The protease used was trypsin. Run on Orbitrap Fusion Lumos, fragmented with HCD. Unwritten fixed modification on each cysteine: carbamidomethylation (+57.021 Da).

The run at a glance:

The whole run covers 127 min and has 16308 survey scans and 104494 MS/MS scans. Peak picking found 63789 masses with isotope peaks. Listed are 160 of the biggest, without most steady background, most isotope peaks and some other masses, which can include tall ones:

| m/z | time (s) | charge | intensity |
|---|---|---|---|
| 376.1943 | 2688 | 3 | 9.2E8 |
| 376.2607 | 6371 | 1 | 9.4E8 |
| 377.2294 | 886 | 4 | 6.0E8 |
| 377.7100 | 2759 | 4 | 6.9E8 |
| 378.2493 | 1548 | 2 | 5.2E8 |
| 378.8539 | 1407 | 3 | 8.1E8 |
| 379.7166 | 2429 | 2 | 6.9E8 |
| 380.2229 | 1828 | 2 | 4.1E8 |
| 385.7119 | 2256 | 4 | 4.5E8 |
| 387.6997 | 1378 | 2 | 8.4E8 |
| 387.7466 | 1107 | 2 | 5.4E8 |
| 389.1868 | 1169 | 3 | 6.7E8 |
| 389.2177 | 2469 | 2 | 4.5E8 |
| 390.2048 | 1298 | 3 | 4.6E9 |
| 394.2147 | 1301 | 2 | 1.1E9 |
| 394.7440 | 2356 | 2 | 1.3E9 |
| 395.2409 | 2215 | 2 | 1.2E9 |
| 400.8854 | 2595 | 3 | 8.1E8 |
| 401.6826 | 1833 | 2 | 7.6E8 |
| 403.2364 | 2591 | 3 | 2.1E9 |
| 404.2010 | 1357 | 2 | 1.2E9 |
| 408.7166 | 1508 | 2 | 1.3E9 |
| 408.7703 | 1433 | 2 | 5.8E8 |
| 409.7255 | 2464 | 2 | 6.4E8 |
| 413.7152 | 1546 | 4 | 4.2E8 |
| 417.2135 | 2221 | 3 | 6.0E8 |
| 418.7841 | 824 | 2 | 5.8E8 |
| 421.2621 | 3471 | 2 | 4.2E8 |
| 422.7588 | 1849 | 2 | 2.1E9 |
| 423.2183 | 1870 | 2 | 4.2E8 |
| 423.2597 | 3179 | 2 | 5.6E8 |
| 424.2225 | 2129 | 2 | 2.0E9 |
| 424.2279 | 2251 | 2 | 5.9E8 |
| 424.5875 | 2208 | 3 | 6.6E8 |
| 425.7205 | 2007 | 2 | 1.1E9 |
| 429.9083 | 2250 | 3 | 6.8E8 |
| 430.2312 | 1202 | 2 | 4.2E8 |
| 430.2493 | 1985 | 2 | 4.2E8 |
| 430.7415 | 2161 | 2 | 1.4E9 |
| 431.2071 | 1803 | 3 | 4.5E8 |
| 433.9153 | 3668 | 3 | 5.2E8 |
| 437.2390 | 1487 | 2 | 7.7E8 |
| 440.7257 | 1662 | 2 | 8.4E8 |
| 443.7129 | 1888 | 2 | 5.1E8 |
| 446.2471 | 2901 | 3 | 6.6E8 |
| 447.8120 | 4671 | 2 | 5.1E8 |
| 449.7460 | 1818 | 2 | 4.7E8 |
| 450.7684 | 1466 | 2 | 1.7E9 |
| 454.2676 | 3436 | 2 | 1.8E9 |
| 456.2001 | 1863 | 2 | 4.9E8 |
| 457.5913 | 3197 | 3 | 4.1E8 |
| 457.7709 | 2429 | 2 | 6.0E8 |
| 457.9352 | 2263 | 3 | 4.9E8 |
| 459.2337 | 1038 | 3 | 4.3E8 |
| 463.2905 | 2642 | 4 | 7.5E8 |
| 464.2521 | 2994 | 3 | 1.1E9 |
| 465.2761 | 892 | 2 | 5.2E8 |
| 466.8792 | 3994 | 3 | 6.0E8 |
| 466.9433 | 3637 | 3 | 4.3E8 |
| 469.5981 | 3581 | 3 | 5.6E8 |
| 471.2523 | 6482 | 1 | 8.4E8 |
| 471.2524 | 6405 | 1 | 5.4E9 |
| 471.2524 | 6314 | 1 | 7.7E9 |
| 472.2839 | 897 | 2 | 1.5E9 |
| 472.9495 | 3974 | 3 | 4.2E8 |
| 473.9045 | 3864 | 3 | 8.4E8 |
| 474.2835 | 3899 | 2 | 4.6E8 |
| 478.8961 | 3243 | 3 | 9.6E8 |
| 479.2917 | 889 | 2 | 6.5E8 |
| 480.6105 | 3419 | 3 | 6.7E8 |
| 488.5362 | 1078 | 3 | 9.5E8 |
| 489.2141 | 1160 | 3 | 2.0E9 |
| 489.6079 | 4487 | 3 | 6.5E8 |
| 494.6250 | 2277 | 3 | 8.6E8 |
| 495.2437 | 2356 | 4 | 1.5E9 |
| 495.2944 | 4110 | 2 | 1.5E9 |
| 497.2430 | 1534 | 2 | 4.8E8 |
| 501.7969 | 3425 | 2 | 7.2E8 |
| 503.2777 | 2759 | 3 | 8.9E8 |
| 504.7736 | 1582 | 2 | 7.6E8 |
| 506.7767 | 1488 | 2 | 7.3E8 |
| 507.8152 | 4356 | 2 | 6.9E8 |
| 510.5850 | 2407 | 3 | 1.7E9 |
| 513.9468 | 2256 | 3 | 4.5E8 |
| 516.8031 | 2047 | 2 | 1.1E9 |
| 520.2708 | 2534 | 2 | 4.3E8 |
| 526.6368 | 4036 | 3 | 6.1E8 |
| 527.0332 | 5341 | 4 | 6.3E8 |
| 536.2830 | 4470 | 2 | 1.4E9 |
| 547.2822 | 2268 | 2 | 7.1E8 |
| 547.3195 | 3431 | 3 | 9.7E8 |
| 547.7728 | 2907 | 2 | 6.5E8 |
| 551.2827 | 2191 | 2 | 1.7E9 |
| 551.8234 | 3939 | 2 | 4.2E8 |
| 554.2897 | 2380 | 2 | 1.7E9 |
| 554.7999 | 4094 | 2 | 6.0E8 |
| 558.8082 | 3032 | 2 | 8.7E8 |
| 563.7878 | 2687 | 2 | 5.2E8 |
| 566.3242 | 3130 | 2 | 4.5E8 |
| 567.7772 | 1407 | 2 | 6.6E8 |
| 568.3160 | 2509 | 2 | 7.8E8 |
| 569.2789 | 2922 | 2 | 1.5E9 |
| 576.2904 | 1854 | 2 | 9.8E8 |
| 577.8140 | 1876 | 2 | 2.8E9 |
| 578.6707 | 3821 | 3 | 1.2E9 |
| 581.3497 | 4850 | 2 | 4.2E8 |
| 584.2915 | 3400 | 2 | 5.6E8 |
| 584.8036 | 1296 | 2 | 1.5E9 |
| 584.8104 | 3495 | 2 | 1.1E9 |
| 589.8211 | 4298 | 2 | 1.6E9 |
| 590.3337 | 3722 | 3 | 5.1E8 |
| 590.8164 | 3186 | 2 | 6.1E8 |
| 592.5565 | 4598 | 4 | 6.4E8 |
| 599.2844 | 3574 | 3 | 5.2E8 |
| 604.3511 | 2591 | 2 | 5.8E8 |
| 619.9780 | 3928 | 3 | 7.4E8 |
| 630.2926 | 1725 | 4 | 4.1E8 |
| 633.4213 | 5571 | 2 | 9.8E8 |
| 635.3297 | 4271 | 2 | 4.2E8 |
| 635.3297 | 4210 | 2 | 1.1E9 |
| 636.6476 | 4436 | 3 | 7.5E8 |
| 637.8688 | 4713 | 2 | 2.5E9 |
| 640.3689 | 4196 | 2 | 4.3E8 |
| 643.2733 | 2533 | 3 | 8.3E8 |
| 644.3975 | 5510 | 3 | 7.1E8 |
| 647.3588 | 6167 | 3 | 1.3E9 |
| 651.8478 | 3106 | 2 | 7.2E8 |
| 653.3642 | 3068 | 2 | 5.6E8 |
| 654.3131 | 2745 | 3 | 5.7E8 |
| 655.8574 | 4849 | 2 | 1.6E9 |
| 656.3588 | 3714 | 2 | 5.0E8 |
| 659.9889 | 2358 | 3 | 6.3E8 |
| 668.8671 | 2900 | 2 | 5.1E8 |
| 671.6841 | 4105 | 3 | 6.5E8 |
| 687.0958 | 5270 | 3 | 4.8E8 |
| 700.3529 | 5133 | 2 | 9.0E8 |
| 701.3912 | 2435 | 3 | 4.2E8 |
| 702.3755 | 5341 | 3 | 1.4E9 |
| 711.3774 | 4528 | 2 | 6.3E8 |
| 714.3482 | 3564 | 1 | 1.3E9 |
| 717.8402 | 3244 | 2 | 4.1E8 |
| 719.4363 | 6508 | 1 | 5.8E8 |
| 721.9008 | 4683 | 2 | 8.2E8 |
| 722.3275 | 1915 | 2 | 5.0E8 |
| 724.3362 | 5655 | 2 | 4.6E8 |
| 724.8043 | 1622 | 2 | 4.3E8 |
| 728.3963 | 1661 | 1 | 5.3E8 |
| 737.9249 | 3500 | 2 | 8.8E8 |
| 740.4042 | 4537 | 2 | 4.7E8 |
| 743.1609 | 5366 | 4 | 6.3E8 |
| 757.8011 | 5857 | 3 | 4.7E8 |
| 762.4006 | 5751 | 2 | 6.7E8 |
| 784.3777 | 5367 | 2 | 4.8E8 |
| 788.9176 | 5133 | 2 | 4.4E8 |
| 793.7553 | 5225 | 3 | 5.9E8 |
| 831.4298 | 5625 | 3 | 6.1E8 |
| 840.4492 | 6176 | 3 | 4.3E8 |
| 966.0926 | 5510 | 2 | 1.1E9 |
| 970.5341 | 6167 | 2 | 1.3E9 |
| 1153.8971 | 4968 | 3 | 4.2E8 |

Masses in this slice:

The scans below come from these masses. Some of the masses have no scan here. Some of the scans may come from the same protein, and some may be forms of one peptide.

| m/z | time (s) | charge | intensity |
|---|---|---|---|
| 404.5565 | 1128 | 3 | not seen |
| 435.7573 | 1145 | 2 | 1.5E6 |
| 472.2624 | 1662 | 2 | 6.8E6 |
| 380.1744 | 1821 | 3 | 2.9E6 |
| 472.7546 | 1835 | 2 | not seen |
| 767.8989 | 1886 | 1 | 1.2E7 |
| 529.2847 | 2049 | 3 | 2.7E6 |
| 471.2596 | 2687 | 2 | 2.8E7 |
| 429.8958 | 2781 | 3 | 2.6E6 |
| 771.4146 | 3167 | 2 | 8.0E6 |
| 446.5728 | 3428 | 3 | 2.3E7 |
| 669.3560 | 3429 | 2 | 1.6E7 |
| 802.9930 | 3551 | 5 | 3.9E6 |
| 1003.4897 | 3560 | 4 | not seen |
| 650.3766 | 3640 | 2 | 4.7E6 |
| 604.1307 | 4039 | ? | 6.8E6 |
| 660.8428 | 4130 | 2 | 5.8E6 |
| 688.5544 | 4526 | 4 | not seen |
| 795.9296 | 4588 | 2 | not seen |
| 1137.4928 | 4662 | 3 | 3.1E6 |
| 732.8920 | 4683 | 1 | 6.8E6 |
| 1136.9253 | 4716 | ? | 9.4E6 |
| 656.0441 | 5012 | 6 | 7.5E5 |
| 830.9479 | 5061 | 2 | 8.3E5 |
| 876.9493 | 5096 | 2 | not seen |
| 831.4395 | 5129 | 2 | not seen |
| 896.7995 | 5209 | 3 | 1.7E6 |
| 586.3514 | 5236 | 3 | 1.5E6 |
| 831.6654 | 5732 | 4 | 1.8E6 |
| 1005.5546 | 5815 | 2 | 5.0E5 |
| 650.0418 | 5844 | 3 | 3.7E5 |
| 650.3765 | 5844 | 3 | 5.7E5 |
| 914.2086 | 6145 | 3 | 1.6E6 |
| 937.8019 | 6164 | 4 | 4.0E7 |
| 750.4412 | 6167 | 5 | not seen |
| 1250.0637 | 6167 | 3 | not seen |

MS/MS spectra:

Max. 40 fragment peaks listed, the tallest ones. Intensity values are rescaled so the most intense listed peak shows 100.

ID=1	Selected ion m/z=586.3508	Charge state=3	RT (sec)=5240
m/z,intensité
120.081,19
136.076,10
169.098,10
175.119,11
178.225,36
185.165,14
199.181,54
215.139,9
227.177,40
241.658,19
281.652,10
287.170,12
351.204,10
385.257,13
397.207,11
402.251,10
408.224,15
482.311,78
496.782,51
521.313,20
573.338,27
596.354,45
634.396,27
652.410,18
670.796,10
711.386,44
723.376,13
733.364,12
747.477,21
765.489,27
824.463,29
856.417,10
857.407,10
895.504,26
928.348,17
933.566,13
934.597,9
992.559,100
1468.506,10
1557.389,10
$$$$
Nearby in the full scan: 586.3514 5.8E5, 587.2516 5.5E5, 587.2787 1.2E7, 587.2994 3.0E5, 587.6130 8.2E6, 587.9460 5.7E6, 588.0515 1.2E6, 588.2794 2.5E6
Marked peaks: y1 = 175.119, y3 = 385.257, y4 = 482.311, y4(2+) = 241.658, y5 = 596.354, y6 = 711.386, y7 = 824.463, y8 = 895.504, y9 = 992.559, y9(2+) = 496.782, b2 = 227.177, b7 = 652.410, b8 = 765.489, b10 = 933.566, b7-H2O = 634.396, b8-H2O = 747.477, a2 = 199.181, internal PA = 169.098, internal TL = 215.139, internal PALD = 397.207
Best candidate: ILLGPGTLPALDNPPIR (prob. 0.99)

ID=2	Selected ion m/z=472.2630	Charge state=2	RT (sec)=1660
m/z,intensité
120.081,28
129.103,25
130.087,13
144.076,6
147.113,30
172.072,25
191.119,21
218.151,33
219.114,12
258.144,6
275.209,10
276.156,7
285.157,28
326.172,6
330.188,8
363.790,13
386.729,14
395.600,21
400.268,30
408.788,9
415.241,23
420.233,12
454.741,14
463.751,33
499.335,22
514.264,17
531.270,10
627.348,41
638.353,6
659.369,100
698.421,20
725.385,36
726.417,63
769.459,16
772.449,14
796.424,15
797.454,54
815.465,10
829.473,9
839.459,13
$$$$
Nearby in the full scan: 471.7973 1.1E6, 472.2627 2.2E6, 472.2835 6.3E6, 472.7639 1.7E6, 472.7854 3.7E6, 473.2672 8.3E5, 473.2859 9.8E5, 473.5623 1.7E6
Marked peaks: y1 = 147.113, y3 = 400.268, y4 = 499.335, y5 = 659.369, y5(2+) = 330.188, y6 = 772.449, y6(2+) = 386.729, y7 = 829.473, y7(2+) = 415.241, b2 = 172.072, b3 = 285.157, y1-H2O = 129.103, y1-NH3 = 130.087, a2 = 144.076, precursor-NH3(2+) = 463.751
Best candidate: NGLCVPRK (prob. 0.99)

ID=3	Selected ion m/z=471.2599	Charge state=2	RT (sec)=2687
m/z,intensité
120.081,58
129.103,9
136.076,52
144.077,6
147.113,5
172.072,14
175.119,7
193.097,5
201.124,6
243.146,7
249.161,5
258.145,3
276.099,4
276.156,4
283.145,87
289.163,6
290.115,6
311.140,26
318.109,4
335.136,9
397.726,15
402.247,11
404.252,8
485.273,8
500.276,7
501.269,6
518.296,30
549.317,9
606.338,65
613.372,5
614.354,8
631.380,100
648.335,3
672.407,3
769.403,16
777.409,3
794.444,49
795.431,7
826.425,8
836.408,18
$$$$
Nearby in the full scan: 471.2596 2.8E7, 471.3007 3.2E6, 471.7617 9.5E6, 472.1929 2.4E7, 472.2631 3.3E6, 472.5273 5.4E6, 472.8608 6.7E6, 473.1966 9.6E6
Marked peaks: y1 = 147.113, y2 = 276.156, y3 = 404.252, y4 = 518.296, y5 = 631.380, y6 = 794.444, y6(2+) = 397.726, b2 = 311.140, y1-H2O = 129.103, y2-H2O = 258.145, y4-NH3 = 501.269, y5-H2O = 613.372, y5-NH3 = 614.354, a2 = 283.145, internal NK = 243.146, internal INKE = 485.273, imm. F = 120.081, imm. Y = 136.076
Best candidate: FYINKEK (prob. 0.99)

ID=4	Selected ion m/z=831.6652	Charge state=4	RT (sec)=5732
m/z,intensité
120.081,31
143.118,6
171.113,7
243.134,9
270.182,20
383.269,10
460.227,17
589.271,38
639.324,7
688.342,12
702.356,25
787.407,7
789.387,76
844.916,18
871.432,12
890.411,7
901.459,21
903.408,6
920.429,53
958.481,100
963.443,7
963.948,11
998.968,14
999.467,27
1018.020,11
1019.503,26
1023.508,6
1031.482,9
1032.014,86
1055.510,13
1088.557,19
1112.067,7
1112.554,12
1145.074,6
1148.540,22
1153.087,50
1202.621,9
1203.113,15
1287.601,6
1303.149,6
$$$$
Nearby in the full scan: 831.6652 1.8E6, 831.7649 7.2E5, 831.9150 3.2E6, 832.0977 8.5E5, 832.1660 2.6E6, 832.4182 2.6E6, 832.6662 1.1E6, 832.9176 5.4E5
Marked peaks: y4 = 460.227, y5 = 589.271, y6 = 702.356, y7 = 789.387, y8 = 920.429, y9 = 1019.503, y10 = 1148.540, b14(2+) = 787.407, b15(2+) = 844.916, b16(2+) = 901.459, b17(2+) = 958.481, b17(3+) = 639.324, b18(2+) = 1032.014, b18(3+) = 688.342, b19(2+) = 1088.557, b20(2+) = 1153.087, b21(2+) = 1202.621, y8-NH3 = 903.408, b18-NH3(2+) = 1023.508, internal LG-CO = 143.118, internal LG = 171.113, internal LE = 243.134, imm. F = 120.081, b21(2+) iso1 = 1203.113
Best candidate: GRFPLYNLGFGHDVDLNFLEVMSLENNGR (prob. 0.90)

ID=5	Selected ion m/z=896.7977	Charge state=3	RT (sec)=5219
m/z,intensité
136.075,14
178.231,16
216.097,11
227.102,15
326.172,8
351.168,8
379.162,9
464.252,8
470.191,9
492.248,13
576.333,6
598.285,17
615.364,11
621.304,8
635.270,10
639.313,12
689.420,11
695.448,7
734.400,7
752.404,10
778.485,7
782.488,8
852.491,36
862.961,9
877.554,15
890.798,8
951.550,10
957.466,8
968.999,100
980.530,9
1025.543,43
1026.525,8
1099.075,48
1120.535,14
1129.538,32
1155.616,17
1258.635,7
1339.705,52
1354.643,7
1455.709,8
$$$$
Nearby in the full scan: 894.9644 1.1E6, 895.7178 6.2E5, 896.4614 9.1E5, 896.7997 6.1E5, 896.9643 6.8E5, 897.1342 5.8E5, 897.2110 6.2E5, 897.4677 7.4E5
Marked peaks: y5 = 615.364, y8 = 980.530, y11 = 1339.705, y12(2+) = 734.400, y15(2+) = 862.961, y17(2+) = 968.999, y18(2+) = 1025.543, y19(2+) = 1099.075, y20(2+) = 1155.616, b3 = 216.097, b4 = 379.162, b5 = 492.248, b6 = 639.313, b7 = 752.404, b6-H2O = 621.304, a4 = 351.168, a5 = 464.252, precursor-H2O(3+) = 890.798, internal LPD = 326.172, internal PDGEA = 470.191, internal PDGEAK = 598.285, imm. Y = 136.075
Best candidate: SGAYLFLPDGEAKPYVYTTPPFVR (prob. 0.90)

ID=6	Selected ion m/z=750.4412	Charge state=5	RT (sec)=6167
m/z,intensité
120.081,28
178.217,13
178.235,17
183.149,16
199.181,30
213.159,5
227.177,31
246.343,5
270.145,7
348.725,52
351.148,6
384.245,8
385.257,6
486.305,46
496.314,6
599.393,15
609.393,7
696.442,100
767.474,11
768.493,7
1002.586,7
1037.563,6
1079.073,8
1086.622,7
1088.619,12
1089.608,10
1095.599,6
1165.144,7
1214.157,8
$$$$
Marked peaks: y3 = 385.257, y4 = 486.305, y5 = 599.393, y6 = 696.442, y6(2+) = 348.725, y7 = 767.474, y7(2+) = 384.245, y10 = 1088.619, b2 = 227.177, b6-H2O = 609.393, a2 = 199.181, internal TAP = 270.145, imm. F = 120.081
Best candidate: LLLSTVVGLFTAPGLHLKQPFVQSLSSFAPITLPR (prob. 0.60)

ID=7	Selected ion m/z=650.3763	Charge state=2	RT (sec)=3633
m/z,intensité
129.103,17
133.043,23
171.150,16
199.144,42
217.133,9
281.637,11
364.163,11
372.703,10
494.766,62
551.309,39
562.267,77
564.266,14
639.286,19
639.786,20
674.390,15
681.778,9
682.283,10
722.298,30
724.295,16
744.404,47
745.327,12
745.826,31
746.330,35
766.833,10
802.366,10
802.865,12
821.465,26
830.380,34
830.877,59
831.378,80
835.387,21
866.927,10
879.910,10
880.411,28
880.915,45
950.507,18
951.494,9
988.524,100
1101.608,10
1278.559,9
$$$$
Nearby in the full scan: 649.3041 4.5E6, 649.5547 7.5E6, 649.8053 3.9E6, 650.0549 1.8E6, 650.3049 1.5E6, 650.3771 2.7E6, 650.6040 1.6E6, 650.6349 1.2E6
Marked peaks: y6 = 744.404, y6(2+) = 372.703, y8 = 988.524, y8(2+) = 494.766, y9 = 1101.608, y9(2+) = 551.309, b2 = 199.144, a2 = 171.150
Best candidate: VVLPFPSKEQR (prob. 0.60)

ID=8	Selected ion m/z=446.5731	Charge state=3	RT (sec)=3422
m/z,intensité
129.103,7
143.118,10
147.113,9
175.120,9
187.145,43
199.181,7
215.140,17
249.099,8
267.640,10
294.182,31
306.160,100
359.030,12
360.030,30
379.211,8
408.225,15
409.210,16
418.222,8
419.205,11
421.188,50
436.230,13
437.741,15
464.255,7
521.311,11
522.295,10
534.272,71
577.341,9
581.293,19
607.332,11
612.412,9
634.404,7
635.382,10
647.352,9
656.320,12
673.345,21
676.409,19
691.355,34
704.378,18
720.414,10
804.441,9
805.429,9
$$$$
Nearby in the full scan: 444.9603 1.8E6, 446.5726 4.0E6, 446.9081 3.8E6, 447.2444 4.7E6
Marked peaks: y1 = 175.120, y2 = 306.160, y3 = 421.188, y4 = 534.272, y4(2+) = 267.640, y5 = 647.352, y6 = 704.378, y7 = 805.429, b3 = 379.211, b4 = 436.230, b7 = 691.355, b8 = 804.441, b2-NH3 = 249.099, b4-H2O = 418.222, b4-NH3 = 419.205, b7-H2O = 673.345
Best candidate: QHLGPTGIIDMR (prob. 0.99)

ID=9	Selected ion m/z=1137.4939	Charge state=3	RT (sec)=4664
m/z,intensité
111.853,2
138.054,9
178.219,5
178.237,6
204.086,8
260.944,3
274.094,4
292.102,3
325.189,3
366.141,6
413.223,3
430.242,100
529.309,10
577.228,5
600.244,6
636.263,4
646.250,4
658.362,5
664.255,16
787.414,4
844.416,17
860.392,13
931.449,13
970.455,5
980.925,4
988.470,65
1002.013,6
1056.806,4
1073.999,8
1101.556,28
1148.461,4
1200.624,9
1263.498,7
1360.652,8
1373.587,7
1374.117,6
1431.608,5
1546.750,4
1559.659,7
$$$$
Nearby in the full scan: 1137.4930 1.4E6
Marked peaks: y4 = 430.242, y5 = 529.309, y6 = 658.362, y8 = 844.416, y9 = 931.449, y10 = 988.470, y11 = 1101.556, y12 = 1200.624, y13 = 1360.652, y14 = 1546.750, y20(2+) = 1073.999, y25(2+) = 1373.587, b6 = 577.228, b7 = 664.255, b9 = 860.392, b11 = 1148.461, b12 = 1263.498, b14 = 1431.608, b15 = 1559.659, y10-H2O = 970.455, y18-H2O(2+) = 980.925, b7-H2O = 646.250, a7 = 636.263, internal PVQ = 325.189, internal PVQCD = 600.244
Best candidate: AEDGGFSPVQCDPAQGSCWCVLGSGEEVPGTR at M+1 (prob. 0.99)

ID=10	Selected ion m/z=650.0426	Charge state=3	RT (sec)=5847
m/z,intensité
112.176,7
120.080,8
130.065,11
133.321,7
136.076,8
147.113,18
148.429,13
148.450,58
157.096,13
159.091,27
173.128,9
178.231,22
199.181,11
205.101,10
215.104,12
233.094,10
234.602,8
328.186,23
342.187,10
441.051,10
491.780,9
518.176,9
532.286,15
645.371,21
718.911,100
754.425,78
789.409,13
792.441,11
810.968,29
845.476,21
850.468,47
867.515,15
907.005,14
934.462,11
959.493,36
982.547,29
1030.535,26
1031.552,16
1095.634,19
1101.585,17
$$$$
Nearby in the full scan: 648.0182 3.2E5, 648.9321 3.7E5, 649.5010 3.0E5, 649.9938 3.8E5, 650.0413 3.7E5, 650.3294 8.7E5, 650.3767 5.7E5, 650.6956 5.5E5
Marked peaks: y5 = 532.286, y6 = 645.371, y8 = 845.476, y9 = 982.547, y9(2+) = 491.780, y10 = 1095.634, y13(2+) = 718.911, y14(2+) = 754.425, y15(2+) = 810.968, y16(2+) = 867.515, b2 = 215.104, b3 = 328.186, internal PMI = 342.187
Best candidate: VDLLAPMIIHSILTQGAR (prob. 0.99)

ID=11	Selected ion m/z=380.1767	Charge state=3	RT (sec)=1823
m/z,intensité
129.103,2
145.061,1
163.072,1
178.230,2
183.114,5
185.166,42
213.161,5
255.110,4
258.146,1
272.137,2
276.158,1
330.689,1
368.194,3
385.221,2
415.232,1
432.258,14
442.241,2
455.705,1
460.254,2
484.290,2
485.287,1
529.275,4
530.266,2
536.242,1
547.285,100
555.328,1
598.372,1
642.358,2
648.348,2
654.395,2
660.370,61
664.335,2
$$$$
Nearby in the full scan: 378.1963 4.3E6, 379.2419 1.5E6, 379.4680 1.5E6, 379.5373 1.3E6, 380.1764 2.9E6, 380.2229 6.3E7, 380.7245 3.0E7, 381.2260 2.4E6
Marked peaks: y2 = 276.158, y4 = 536.242, y5 = 664.335, y7(2+) = 455.705, y1-H2O = 129.103, y2-H2O = 258.146
Best candidate: EVDMKEMEK (prob. 0.85)

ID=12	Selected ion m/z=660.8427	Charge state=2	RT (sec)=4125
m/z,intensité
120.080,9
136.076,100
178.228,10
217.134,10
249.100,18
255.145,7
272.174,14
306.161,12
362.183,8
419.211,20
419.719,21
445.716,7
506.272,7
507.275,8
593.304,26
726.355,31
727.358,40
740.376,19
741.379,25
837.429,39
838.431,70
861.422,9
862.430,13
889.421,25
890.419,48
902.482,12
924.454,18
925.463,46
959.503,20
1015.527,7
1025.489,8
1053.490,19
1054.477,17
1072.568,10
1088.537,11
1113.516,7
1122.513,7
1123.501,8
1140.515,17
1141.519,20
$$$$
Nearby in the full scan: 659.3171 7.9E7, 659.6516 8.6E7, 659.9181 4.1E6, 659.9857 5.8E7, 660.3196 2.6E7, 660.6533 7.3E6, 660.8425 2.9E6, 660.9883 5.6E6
Marked peaks: y2 = 306.161, y8 = 902.482, y9 = 959.503, b2 = 249.100, b3 = 362.183, b10 = 1015.527
Best candidate: (-17.03)-QHLGPTGIIDMR (prob. 0.90)
Likely co-fragmented peptide: RPQDTQYYSPFSSFPR [z=3] - y2 = 272.174, y4 = 506.272, y5 = 593.304, b6 = 726.355, y6 = 740.376, y7 = 837.429, b7 = 889.421

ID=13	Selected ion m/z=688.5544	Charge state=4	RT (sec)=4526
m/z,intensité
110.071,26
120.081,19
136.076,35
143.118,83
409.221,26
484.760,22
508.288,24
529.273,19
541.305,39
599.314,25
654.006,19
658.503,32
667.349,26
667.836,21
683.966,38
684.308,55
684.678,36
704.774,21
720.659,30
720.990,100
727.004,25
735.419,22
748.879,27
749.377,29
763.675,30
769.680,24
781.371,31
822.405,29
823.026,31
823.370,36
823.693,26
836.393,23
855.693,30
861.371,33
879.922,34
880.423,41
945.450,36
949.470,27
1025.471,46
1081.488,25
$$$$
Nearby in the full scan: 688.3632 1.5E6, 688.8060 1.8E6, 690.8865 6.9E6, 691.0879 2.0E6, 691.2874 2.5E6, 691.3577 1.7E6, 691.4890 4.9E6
Marked peaks: y5 = 529.273, y8(2+) = 484.760, y9(2+) = 541.305, y11(2+) = 667.349, y12(2+) = 748.879, y13(2+) = 822.405, y14(2+) = 879.922, y15(2+) = 945.450, y16(2+) = 1025.471, y16(3+) = 683.966, y18(3+) = 769.680, y19(3+) = 823.026, a2 = 143.118, precursor-NH3(4+) = 684.308, imm. H = 110.071, imm. F = 120.081, imm. Y = 136.076, y12(2+) iso1 = 749.377, y14(2+) iso1 = 880.423
Best candidate: GLNCEQCMDFYHDLPWRPAEGR (prob. 0.99)

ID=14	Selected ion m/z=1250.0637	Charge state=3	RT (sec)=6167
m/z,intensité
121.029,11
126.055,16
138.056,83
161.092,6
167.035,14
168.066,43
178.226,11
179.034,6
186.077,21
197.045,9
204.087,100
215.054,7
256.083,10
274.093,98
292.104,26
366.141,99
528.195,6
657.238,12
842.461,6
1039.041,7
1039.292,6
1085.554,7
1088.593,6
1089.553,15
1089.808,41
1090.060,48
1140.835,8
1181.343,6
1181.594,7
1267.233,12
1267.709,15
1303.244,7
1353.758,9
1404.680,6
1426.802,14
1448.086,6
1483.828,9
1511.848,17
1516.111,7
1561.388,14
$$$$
Marked peaks: y10 = 1088.593, y23(2+) = 1267.233, y26(2+) = 1426.802, y28(2+) = 1511.848, y29(2+) = 1561.388
Best candidate: LLLSTVVGLFTAPGLHLKQPFVQSLSSFAPITLPR (prob. 0.60)

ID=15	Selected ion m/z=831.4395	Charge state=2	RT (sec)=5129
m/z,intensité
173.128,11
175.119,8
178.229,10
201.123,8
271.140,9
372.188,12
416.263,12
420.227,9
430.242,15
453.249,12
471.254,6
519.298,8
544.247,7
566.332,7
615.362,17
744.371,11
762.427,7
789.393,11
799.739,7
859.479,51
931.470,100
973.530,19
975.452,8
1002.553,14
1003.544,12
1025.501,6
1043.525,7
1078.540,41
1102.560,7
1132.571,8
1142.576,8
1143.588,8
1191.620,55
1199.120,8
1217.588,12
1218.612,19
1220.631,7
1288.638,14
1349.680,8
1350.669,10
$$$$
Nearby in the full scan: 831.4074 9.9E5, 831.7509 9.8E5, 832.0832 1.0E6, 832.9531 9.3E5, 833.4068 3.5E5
Marked peaks: y1 = 175.119, y9 = 931.470, y10 = 1078.540, y11 = 1191.620, b2 = 201.123, b4 = 372.188, b5 = 471.254, b5-H2O = 453.249, b6-H2O = 566.332, a2 = 173.128, internal NGV = 271.140
Best candidate: SINGVLFPGGSVN(+0.98)LMR (prob. 0.40)

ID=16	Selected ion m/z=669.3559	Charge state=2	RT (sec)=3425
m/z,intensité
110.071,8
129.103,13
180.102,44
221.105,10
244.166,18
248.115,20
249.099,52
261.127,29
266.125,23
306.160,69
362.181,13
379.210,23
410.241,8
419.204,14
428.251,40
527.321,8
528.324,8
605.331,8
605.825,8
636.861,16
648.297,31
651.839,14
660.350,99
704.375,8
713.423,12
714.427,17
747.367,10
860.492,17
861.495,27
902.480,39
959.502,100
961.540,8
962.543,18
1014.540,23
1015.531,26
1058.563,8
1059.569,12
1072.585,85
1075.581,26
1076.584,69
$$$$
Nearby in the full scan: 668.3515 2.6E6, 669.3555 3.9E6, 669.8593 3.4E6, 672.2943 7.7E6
The same neutral mass as scan 8, at another charge and at about the same time. Shared peaks include scan 8's b3, y2 and y6.
Marked peaks: y2 = 306.160, y6 = 704.375, y8 = 902.480, y9 = 959.502, y10 = 1072.585, y11(2+) = 605.331, b2 = 266.125, b3 = 379.210, b2-H2O = 248.115, b2-NH3 = 249.099, b3-NH3 = 362.181, b4-NH3 = 419.204, b10-H2O = 1014.540, b10-NH3 = 1015.531, precursor-H2O(2+) = 660.350, imm. H = 110.071
Best candidate: QHLGPTGIIDMR (prob. 0.99)
Likely co-fragmented peptide: IM(+15.99)NTFSVVPSPK [z=2] - y2 = 244.166, b2 = 261.127, y4 = 428.251, y5 = 527.321, y7 = 713.423, y8 = 860.492, y9 = 961.540, y10 = 1075.581

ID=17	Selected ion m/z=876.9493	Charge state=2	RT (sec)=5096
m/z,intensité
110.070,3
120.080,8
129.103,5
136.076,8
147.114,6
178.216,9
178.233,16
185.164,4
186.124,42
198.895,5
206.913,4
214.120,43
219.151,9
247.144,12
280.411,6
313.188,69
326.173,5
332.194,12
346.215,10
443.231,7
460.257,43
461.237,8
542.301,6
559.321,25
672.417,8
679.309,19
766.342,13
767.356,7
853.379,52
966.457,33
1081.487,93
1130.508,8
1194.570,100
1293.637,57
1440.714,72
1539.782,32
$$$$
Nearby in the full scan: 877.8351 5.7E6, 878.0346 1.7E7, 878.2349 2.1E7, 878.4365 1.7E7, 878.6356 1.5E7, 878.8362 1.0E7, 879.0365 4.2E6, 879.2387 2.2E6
Marked peaks: y1 = 147.114, y3 = 332.194, y4 = 461.237, y6 = 679.309, y7 = 766.342, y8 = 853.379, y9 = 966.457, y10 = 1081.487, y11 = 1194.570, y12 = 1293.637, y13 = 1440.714, y14 = 1539.782, b2 = 214.120, b3 = 313.188, b4 = 460.257, b5 = 559.321, b6 = 672.417, y1-H2O = 129.103, b4-NH3 = 443.231, b5-NH3 = 542.301, a2 = 186.124, internal VF-CO = 219.151, internal VF = 247.144, internal VVF = 346.215, imm. F = 120.080
Best candidate: NVVFVIDISSSMEGQK (prob. 0.99)

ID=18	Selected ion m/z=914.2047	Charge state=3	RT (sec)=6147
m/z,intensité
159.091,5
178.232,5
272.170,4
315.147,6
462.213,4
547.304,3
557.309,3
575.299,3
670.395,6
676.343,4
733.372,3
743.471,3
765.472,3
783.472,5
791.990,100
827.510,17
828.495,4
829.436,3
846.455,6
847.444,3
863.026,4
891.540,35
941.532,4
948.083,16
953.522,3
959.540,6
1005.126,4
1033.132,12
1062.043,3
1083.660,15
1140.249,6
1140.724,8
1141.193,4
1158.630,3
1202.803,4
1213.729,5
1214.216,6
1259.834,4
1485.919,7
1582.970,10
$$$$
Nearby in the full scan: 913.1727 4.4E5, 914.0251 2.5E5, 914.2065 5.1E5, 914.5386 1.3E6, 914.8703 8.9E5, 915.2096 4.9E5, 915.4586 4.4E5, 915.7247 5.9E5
Marked peaks: y2 = 272.170, y11 = 1202.803, y12 = 1259.834, y14 = 1485.919, y14(2+) = 743.471, y15 = 1582.970, y15(2+) = 791.990, y16(2+) = 827.510, y17(2+) = 863.026, y18(2+) = 891.540, y19(2+) = 948.083, y21(2+) = 1033.132, y22(2+) = 1083.660, y24(2+) = 1213.729, b3 = 315.147, b4 = 462.213, b5 = 575.299, b6 = 676.343, b7 = 733.372, b8 = 846.455, b9 = 959.540, b12 = 1158.630, y15-NH3(2+) = 783.472, b9-H2O = 941.532, a5 = 547.304, imm. W = 159.091
Best candidate: GAWFLTGLLGAAPPEGPGPLLLIKVPR (prob. 0.99)

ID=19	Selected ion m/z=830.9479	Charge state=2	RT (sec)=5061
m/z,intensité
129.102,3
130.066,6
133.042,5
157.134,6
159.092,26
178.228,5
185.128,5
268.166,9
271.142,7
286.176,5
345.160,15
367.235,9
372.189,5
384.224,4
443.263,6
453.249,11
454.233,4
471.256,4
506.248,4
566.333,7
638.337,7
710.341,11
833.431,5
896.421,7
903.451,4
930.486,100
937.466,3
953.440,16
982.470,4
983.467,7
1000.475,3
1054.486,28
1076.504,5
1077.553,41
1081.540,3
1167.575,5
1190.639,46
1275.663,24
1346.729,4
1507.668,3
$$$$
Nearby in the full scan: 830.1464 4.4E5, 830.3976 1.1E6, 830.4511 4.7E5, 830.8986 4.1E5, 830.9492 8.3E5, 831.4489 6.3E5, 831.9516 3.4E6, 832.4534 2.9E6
Marked peaks: y8 = 833.431, y9 = 930.486, y10 = 1077.553, y11 = 1190.639, y13 = 1346.729, b4 = 372.189, b5 = 471.256, b5-H2O = 453.249, b5-NH3 = 454.233, b6-H2O = 566.333, a5 = 443.263, internal NGV = 271.142, internal INGV = 384.224
Best candidate: SINGVLFPGGSVNLMR (prob. 0.90)

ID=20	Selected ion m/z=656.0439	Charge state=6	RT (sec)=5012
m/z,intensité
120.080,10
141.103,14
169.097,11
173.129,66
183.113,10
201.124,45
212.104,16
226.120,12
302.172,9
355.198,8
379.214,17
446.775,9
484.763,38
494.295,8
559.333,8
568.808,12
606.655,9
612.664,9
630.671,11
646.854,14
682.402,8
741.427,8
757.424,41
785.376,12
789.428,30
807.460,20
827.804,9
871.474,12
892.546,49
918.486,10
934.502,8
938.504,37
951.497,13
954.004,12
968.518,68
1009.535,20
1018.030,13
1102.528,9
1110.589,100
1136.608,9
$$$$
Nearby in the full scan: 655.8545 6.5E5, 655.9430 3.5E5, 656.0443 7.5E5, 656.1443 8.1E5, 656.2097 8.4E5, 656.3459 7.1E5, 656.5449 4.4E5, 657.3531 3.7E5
Marked peaks: y5 = 682.402, y7 = 892.546, y7(2+) = 446.775, y9(2+) = 559.333, b7-H2O = 789.428, a2 = 201.124, a3 = 302.172, imm. F = 120.080
Best candidate: EVTLHLNPISSVHIHHKPVVFLLNSPQPLVWHLK at M+2 (prob. 0.60)

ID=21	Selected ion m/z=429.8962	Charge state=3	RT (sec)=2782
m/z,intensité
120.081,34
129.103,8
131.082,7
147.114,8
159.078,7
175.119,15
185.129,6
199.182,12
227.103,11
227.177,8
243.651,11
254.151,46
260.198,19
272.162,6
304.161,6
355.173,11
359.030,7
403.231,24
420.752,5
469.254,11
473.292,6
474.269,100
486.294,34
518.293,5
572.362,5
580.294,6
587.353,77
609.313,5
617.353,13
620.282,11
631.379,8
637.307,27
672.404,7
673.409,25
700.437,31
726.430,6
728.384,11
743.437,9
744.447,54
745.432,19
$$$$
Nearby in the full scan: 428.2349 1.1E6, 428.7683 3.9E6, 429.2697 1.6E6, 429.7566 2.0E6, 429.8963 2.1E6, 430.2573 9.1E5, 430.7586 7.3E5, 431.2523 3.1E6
Marked peaks: y1 = 147.114, y2 = 260.198, y4 = 486.294, y4(2+) = 243.651, y1-H2O = 129.103, b3-H2O = 355.173, b5-H2O = 580.294, b6-H2O = 637.307, internal SRPQ = 469.254, imm. F = 120.081
Best candidate: ESRPQGFPELK (prob. 0.90)

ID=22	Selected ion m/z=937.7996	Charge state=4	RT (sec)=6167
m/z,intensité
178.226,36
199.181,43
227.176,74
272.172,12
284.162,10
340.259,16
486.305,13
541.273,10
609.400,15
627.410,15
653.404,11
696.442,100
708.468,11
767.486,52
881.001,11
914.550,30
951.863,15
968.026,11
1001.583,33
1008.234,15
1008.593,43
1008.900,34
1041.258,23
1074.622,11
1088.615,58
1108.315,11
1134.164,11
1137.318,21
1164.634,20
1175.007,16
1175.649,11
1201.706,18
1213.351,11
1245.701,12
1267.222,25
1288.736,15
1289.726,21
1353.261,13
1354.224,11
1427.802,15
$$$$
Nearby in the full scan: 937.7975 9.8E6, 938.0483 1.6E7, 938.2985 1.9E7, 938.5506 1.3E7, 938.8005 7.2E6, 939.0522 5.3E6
Marked peaks: y2 = 272.172, y4 = 486.305, y6 = 696.442, y7 = 767.486, y8 = 914.550, y9 = 1001.583, y10 = 1088.615, y11 = 1201.706, y12 = 1288.736, y23(2+) = 1267.222, y25(2+) = 1353.261, y28(3+) = 1008.234, y29(3+) = 1041.258, b2 = 227.176, b3 = 340.259, b6 = 627.410, b6-H2O = 609.400, b7-H2O = 708.468, a2 = 199.181
Best candidate: LLLSTVVGLFTAPGLHLKQPFVQSLSSFAPITLPR (prob. 0.90)

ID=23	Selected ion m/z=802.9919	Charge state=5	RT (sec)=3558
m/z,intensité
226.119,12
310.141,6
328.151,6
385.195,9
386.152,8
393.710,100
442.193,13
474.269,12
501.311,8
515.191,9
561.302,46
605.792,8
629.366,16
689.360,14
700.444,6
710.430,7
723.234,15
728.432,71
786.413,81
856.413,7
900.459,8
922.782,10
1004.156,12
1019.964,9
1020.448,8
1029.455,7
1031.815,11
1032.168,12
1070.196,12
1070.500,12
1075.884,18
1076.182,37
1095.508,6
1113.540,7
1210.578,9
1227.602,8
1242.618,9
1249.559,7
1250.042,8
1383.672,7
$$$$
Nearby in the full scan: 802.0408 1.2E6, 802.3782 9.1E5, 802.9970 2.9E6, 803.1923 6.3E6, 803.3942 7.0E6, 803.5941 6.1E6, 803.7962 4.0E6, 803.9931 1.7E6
Marked peaks: y4 = 474.269, y5 = 561.302, y6 = 689.360, y7 = 786.413, y7(2+) = 393.710, y8 = 900.459, y11 = 1227.602, b5 = 501.311, b7 = 629.366, b8 = 728.432, b12 = 1242.618, b27(3+) = 1004.156, y7-NH3(2+) = 385.195, y11-NH3 = 1210.578, y11-NH3(2+) = 605.792, b8-H2O = 710.430, b25-H2O(2+) = 1383.672, internal PQ = 226.119, internal TPE-H2O = 310.141, internal TPE = 328.151, internal PCQ = 386.152, internal PETN = 442.193, internal PCQE = 515.191
Best candidate: KATTVAGVPCQEWAAQEPHHHSIFTPETNPQSGLER (prob. 0.90)

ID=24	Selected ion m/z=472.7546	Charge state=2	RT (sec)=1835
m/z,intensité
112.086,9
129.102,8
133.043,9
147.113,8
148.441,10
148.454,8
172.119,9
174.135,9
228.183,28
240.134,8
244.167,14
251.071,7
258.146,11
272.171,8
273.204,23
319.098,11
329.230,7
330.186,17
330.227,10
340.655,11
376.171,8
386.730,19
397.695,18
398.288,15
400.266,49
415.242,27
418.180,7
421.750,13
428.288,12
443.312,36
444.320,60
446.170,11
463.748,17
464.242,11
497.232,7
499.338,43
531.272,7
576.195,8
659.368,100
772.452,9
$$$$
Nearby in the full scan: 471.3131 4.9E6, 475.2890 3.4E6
Relative to scan 2, this peptide measures about 0.98 Da heavier. Recurring here: that scan's y1, y3, y4, y5, y5(2+), y6, y6(2+) and y7(2+).
Marked peaks: y1 = 147.113, y3 = 400.266, y4 = 499.338, y5 = 659.368, y5(2+) = 330.186, y6 = 772.452, y6(2+) = 386.730, y7(2+) = 415.242, b4 = 446.170, y1-H2O = 129.102, a3 = 258.146, precursor-H2O(2+) = 463.748, precursor-NH3(2+) = 464.242, imm. R-NH3 = 112.086, imm. C(cam) = 133.043
Best candidate: N(+0.98)GLCVPRK (prob. 0.99)

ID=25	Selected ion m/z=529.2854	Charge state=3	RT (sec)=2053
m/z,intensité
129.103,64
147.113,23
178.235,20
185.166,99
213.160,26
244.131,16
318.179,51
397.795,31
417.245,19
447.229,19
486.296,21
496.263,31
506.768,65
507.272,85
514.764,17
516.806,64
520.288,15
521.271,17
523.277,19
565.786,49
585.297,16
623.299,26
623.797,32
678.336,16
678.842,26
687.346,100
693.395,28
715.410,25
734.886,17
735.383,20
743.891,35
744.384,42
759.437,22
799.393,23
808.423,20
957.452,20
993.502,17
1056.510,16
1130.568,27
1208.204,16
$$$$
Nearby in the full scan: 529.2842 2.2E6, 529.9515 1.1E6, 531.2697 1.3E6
Marked peaks: y1 = 147.113, y3 = 318.179, y4 = 417.245, y6 = 693.395, y7 = 808.423, y9 = 993.502, y10 = 1130.568, y10(2+) = 565.786, y11(2+) = 623.299, y12(2+) = 687.346, y13(2+) = 743.891, y13(3+) = 496.263, b2 = 213.160, b8(2+) = 447.229, b9 = 1056.510, b10(2+) = 585.297, y1-H2O = 129.103, y2-NH3 = 244.131, y12-H2O(2+) = 678.336, y13-H2O(2+) = 734.886, y13-NH3(2+) = 735.383, a2 = 185.166, precursor-H2O(3+) = 523.277, y11(2+) iso1 = 623.797, y12-H2O(2+) iso1 = 678.842
Best candidate: VLKN(+0.98)HGQDYLVGNK (prob. 0.99)

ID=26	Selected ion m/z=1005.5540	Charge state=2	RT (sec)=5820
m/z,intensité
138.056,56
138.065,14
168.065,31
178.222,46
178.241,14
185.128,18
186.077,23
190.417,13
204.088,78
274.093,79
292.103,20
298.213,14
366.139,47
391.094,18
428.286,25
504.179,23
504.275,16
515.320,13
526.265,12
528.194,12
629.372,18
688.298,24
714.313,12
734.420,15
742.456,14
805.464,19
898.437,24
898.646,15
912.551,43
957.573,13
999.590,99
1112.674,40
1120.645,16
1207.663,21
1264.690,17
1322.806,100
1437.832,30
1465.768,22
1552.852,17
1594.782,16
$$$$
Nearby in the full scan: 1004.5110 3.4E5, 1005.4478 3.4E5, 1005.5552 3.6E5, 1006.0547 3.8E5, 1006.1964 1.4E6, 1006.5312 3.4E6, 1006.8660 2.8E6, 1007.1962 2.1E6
Marked peaks: y4 = 428.286, y5 = 515.320, y6 = 629.372, y7 = 742.456, y9 = 912.551, y10 = 999.590, y11 = 1112.674, y13 = 1322.806, y14 = 1437.832, y15 = 1552.852, b2 = 185.128, b3 = 298.213, b6 = 688.298, b8 = 898.437, internal CDD = 391.094, internal LCDD = 504.179
Best candidate: ALLCDDPLLSGLLNSPALK (prob. 0.99)
Likely co-fragmented peptide: VVHAVEVALATFNAESNGSYLQLVEISR [z=3] - y4 = 504.275, b7 = 734.420, b8 = 805.464, y8 = 957.573, y9 = 1120.645, y10 = 1207.663, y11 = 1264.690, y13 = 1465.768

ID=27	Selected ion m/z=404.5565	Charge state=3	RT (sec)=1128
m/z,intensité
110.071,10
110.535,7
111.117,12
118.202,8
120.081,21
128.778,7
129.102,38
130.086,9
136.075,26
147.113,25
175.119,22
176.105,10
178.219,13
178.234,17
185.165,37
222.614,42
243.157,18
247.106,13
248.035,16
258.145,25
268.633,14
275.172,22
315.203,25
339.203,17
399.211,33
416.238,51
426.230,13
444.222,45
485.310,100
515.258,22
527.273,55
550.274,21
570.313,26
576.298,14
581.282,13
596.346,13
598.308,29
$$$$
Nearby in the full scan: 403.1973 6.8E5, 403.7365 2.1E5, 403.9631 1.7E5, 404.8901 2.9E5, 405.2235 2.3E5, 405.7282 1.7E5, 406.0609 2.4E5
Marked peaks: y1 = 147.113, y2 = 275.172, y4 = 485.310, y4(2+) = 243.157, b4 = 399.211, b5 = 527.273, b6 = 598.308, y1-H2O = 129.102, y1-NH3 = 130.086, y2-NH3 = 258.145, y5-H2O = 596.346, b6-NH3 = 581.282, a6 = 570.313, internal PLQ = 339.203
Best candidate: RQGGQAEPLQK (prob. 0.99)

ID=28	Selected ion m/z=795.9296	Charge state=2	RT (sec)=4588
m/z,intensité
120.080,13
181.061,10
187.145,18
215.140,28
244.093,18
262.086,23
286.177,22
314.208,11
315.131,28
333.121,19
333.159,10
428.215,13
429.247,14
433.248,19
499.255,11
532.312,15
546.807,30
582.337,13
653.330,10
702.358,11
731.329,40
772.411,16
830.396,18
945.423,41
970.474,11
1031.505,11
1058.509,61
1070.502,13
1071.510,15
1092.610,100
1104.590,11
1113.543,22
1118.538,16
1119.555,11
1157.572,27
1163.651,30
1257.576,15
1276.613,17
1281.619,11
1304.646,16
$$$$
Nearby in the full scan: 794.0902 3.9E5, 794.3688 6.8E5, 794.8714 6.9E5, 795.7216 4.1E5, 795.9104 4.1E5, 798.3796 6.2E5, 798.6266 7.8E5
Marked peaks: y10 = 1092.610, y10(2+) = 546.807, y11 = 1163.651, b2 = 244.093, b3 = 315.131, b4 = 428.215, b5 = 499.255
Best candidate: NEALAPPLLDADPVR (prob. 0.90)

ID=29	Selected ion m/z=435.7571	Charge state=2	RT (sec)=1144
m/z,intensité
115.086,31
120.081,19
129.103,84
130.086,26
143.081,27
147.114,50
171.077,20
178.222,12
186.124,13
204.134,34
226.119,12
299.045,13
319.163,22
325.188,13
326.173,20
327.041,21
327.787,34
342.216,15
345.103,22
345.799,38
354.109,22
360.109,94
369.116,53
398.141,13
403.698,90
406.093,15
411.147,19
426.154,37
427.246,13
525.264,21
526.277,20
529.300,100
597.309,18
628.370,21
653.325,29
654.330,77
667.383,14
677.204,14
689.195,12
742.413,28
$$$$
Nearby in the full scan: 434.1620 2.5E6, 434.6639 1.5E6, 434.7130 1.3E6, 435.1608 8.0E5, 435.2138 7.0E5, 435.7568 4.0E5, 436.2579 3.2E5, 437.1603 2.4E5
Marked peaks: y1 = 147.114, y2 = 204.134, y3 = 319.163, y5 = 529.300, y6 = 628.370, y7 = 742.413, b3 = 342.216, b6 = 667.383, y1-H2O = 129.103, y1-NH3 = 130.086, y2-H2O = 186.124, b2-NH3 = 226.119, b3-NH3 = 325.188, precursor-NH3(2+) = 427.246, internal PID = 326.173
Best candidate: KNVPIDGK (prob. 0.99)

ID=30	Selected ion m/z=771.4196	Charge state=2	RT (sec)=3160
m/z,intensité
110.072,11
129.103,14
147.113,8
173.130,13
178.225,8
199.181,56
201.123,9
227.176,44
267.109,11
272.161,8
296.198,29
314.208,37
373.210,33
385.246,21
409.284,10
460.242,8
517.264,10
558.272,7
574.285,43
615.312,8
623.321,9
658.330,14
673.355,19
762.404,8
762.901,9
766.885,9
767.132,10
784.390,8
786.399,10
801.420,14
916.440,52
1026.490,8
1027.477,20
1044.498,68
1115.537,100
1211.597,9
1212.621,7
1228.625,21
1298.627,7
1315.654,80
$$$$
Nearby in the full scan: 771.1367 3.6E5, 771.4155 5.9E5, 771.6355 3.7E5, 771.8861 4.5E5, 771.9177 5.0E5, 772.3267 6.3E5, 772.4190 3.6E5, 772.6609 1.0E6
Marked peaks: y1 = 147.113, y3 = 373.210, y4 = 460.242, y5 = 517.264, y6 = 574.285, y7 = 673.355, y8 = 801.420, y9 = 916.440, y10 = 1044.498, y11 = 1115.537, y11(2+) = 558.272, y12 = 1228.625, y13 = 1315.654, y13(2+) = 658.330, b2 = 227.176, b3 = 314.208, y1-H2O = 129.103, y8-NH3 = 784.390, y10-H2O = 1026.490, y10-NH3 = 1027.477, y12-NH3 = 1211.597, y13-NH3 = 1298.627, b3-H2O = 296.198, b4-H2O = 409.284, a2 = 199.181, precursor-H2O(2+) = 762.404, precursor-NH3(2+) = 762.901, internal LS-CO = 173.130, internal LS = 201.123, internal SLA = 272.161, internal LSLA = 385.246
Best candidate: ILSLAQDQVGGSPEK (prob. 0.90)

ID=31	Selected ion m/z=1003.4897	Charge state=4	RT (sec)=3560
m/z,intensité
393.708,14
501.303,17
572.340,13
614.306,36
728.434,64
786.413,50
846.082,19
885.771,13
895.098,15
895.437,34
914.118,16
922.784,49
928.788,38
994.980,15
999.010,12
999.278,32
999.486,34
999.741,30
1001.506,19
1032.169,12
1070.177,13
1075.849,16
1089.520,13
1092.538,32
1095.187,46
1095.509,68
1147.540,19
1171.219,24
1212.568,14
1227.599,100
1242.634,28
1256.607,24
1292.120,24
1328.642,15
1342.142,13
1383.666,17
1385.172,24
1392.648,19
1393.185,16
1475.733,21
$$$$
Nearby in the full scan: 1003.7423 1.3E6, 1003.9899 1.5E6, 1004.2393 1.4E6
Same neutral mass as scan 23, at another charge and at about the same time. The peaks in common include scan 23's b5, b8, b12, y7, y7(2+) and y11.
Marked peaks: y7 = 786.413, y7(2+) = 393.708, y9 = 1001.506, y11 = 1227.599, y11(2+) = 614.306, y12 = 1328.642, y13 = 1475.733, y19(2+) = 1092.538, y22(2+) = 1256.607, y23(2+) = 1292.120, y24(2+) = 1385.172, y28(3+) = 1095.187, b5 = 501.303, b6 = 572.340, b8 = 728.434, b12 = 1242.634, b23(3+) = 846.082, b24(2+) = 1342.142, b24(3+) = 895.098, b25(2+) = 1392.648, b25(3+) = 928.788, b29(3+) = 1075.849, y21-NH3(2+) = 1212.568, b25-H2O(2+) = 1383.666, b24(3+) iso1 = 895.437
Best candidate: KATTVAGVPCQEWAAQEPHHHSIFTPETNPQSGLER (prob. 0.90)

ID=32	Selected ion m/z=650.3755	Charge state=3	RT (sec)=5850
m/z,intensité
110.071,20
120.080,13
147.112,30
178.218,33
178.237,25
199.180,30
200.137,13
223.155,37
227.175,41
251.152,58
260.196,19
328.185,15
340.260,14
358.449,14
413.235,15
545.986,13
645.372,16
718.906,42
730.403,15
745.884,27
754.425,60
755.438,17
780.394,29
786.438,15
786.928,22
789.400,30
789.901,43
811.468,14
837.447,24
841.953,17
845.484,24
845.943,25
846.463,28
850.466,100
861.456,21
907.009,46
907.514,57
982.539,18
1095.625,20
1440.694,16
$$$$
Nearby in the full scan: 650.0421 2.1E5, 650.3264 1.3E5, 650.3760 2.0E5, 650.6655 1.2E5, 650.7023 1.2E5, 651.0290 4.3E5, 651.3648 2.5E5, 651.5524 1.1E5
Marked peaks: y6 = 645.372, y8 = 845.484, y9 = 982.539, y10 = 1095.625, y13(2+) = 718.906, y14(2+) = 754.425, b3 = 328.185, imm. H = 110.071
Best candidate: VDLLAPMIIHSILTQGAR at M+1 (prob. 0.90)

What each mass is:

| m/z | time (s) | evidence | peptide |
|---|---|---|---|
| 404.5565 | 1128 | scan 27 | RQGGQAEPLQK |
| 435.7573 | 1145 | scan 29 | KNVPIDGK |
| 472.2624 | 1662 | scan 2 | NGLCVPRK |
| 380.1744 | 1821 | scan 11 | EVDMKEMEK |
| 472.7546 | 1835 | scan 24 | N(+0.98)GLCVPRK |
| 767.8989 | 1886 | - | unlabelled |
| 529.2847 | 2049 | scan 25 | VLKN(+0.98)HGQDYLVGNK |
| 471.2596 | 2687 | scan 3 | FYINKEK |
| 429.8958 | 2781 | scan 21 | ESRPQGFPELK |
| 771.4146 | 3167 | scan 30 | ILSLAQDQVGGSPEK |
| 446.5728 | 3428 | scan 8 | QHLGPTGIIDMR |
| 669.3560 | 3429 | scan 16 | QHLGPTGIIDMR |
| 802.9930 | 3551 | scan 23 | KATTVAGVPCQEWAAQEPHHHSIFTPETNPQSGLER |
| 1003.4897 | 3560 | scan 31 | KATTVAGVPCQEWAAQEPHHHSIFTPETNPQSGLER |
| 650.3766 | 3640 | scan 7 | VVLPFPSKEQR (uncertain) |
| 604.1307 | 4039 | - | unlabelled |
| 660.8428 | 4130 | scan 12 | (-17.03)-QHLGPTGIIDMR |
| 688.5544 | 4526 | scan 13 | GLNCEQCMDFYHDLPWRPAEGR |
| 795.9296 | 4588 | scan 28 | NEALAPPLLDADPVR |
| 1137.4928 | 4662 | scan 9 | AEDGGFSPVQCDPAQGSCWCVLGSGEEVPGTR at M+1 |
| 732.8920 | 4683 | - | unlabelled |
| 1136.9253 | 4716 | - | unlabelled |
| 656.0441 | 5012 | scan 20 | EVTLHLNPISSVHIHHKPVVFLLNSPQPLVWHLK at M+2 (uncertain) |
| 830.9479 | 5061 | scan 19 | SINGVLFPGGSVNLMR |
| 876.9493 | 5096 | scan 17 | NVVFVIDISSSMEGQK |
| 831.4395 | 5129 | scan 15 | SINGVLFPGGSVN(+0.98)LMR (only a guess) |
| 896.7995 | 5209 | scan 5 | SGAYLFLPDGEAKPYVYTTPPFVR |
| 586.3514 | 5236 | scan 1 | ILLGPGTLPALDNPPIR |
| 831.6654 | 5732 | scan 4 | GRFPLYNLGFGHDVDLNFLEVMSLENNGR |
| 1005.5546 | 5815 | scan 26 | ALLCDDPLLSGLLNSPALK |
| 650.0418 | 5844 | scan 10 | VDLLAPMIIHSILTQGAR |
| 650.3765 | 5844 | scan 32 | VDLLAPMIIHSILTQGAR at M+1 |
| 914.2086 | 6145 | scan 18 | GAWFLTGLLGAAPPEGPGPLLLIKVPR |
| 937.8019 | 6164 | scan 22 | LLLSTVVGLFTAPGLHLKQPFVQSLSSFAPITLPR |
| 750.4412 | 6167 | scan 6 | LLLSTVVGLFTAPGLHLKQPFVQSLSSFAPITLPR (uncertain) |
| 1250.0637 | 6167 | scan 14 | LLLSTVVGLFTAPGLHLKQPFVQSLSSFAPITLPR (uncertain) |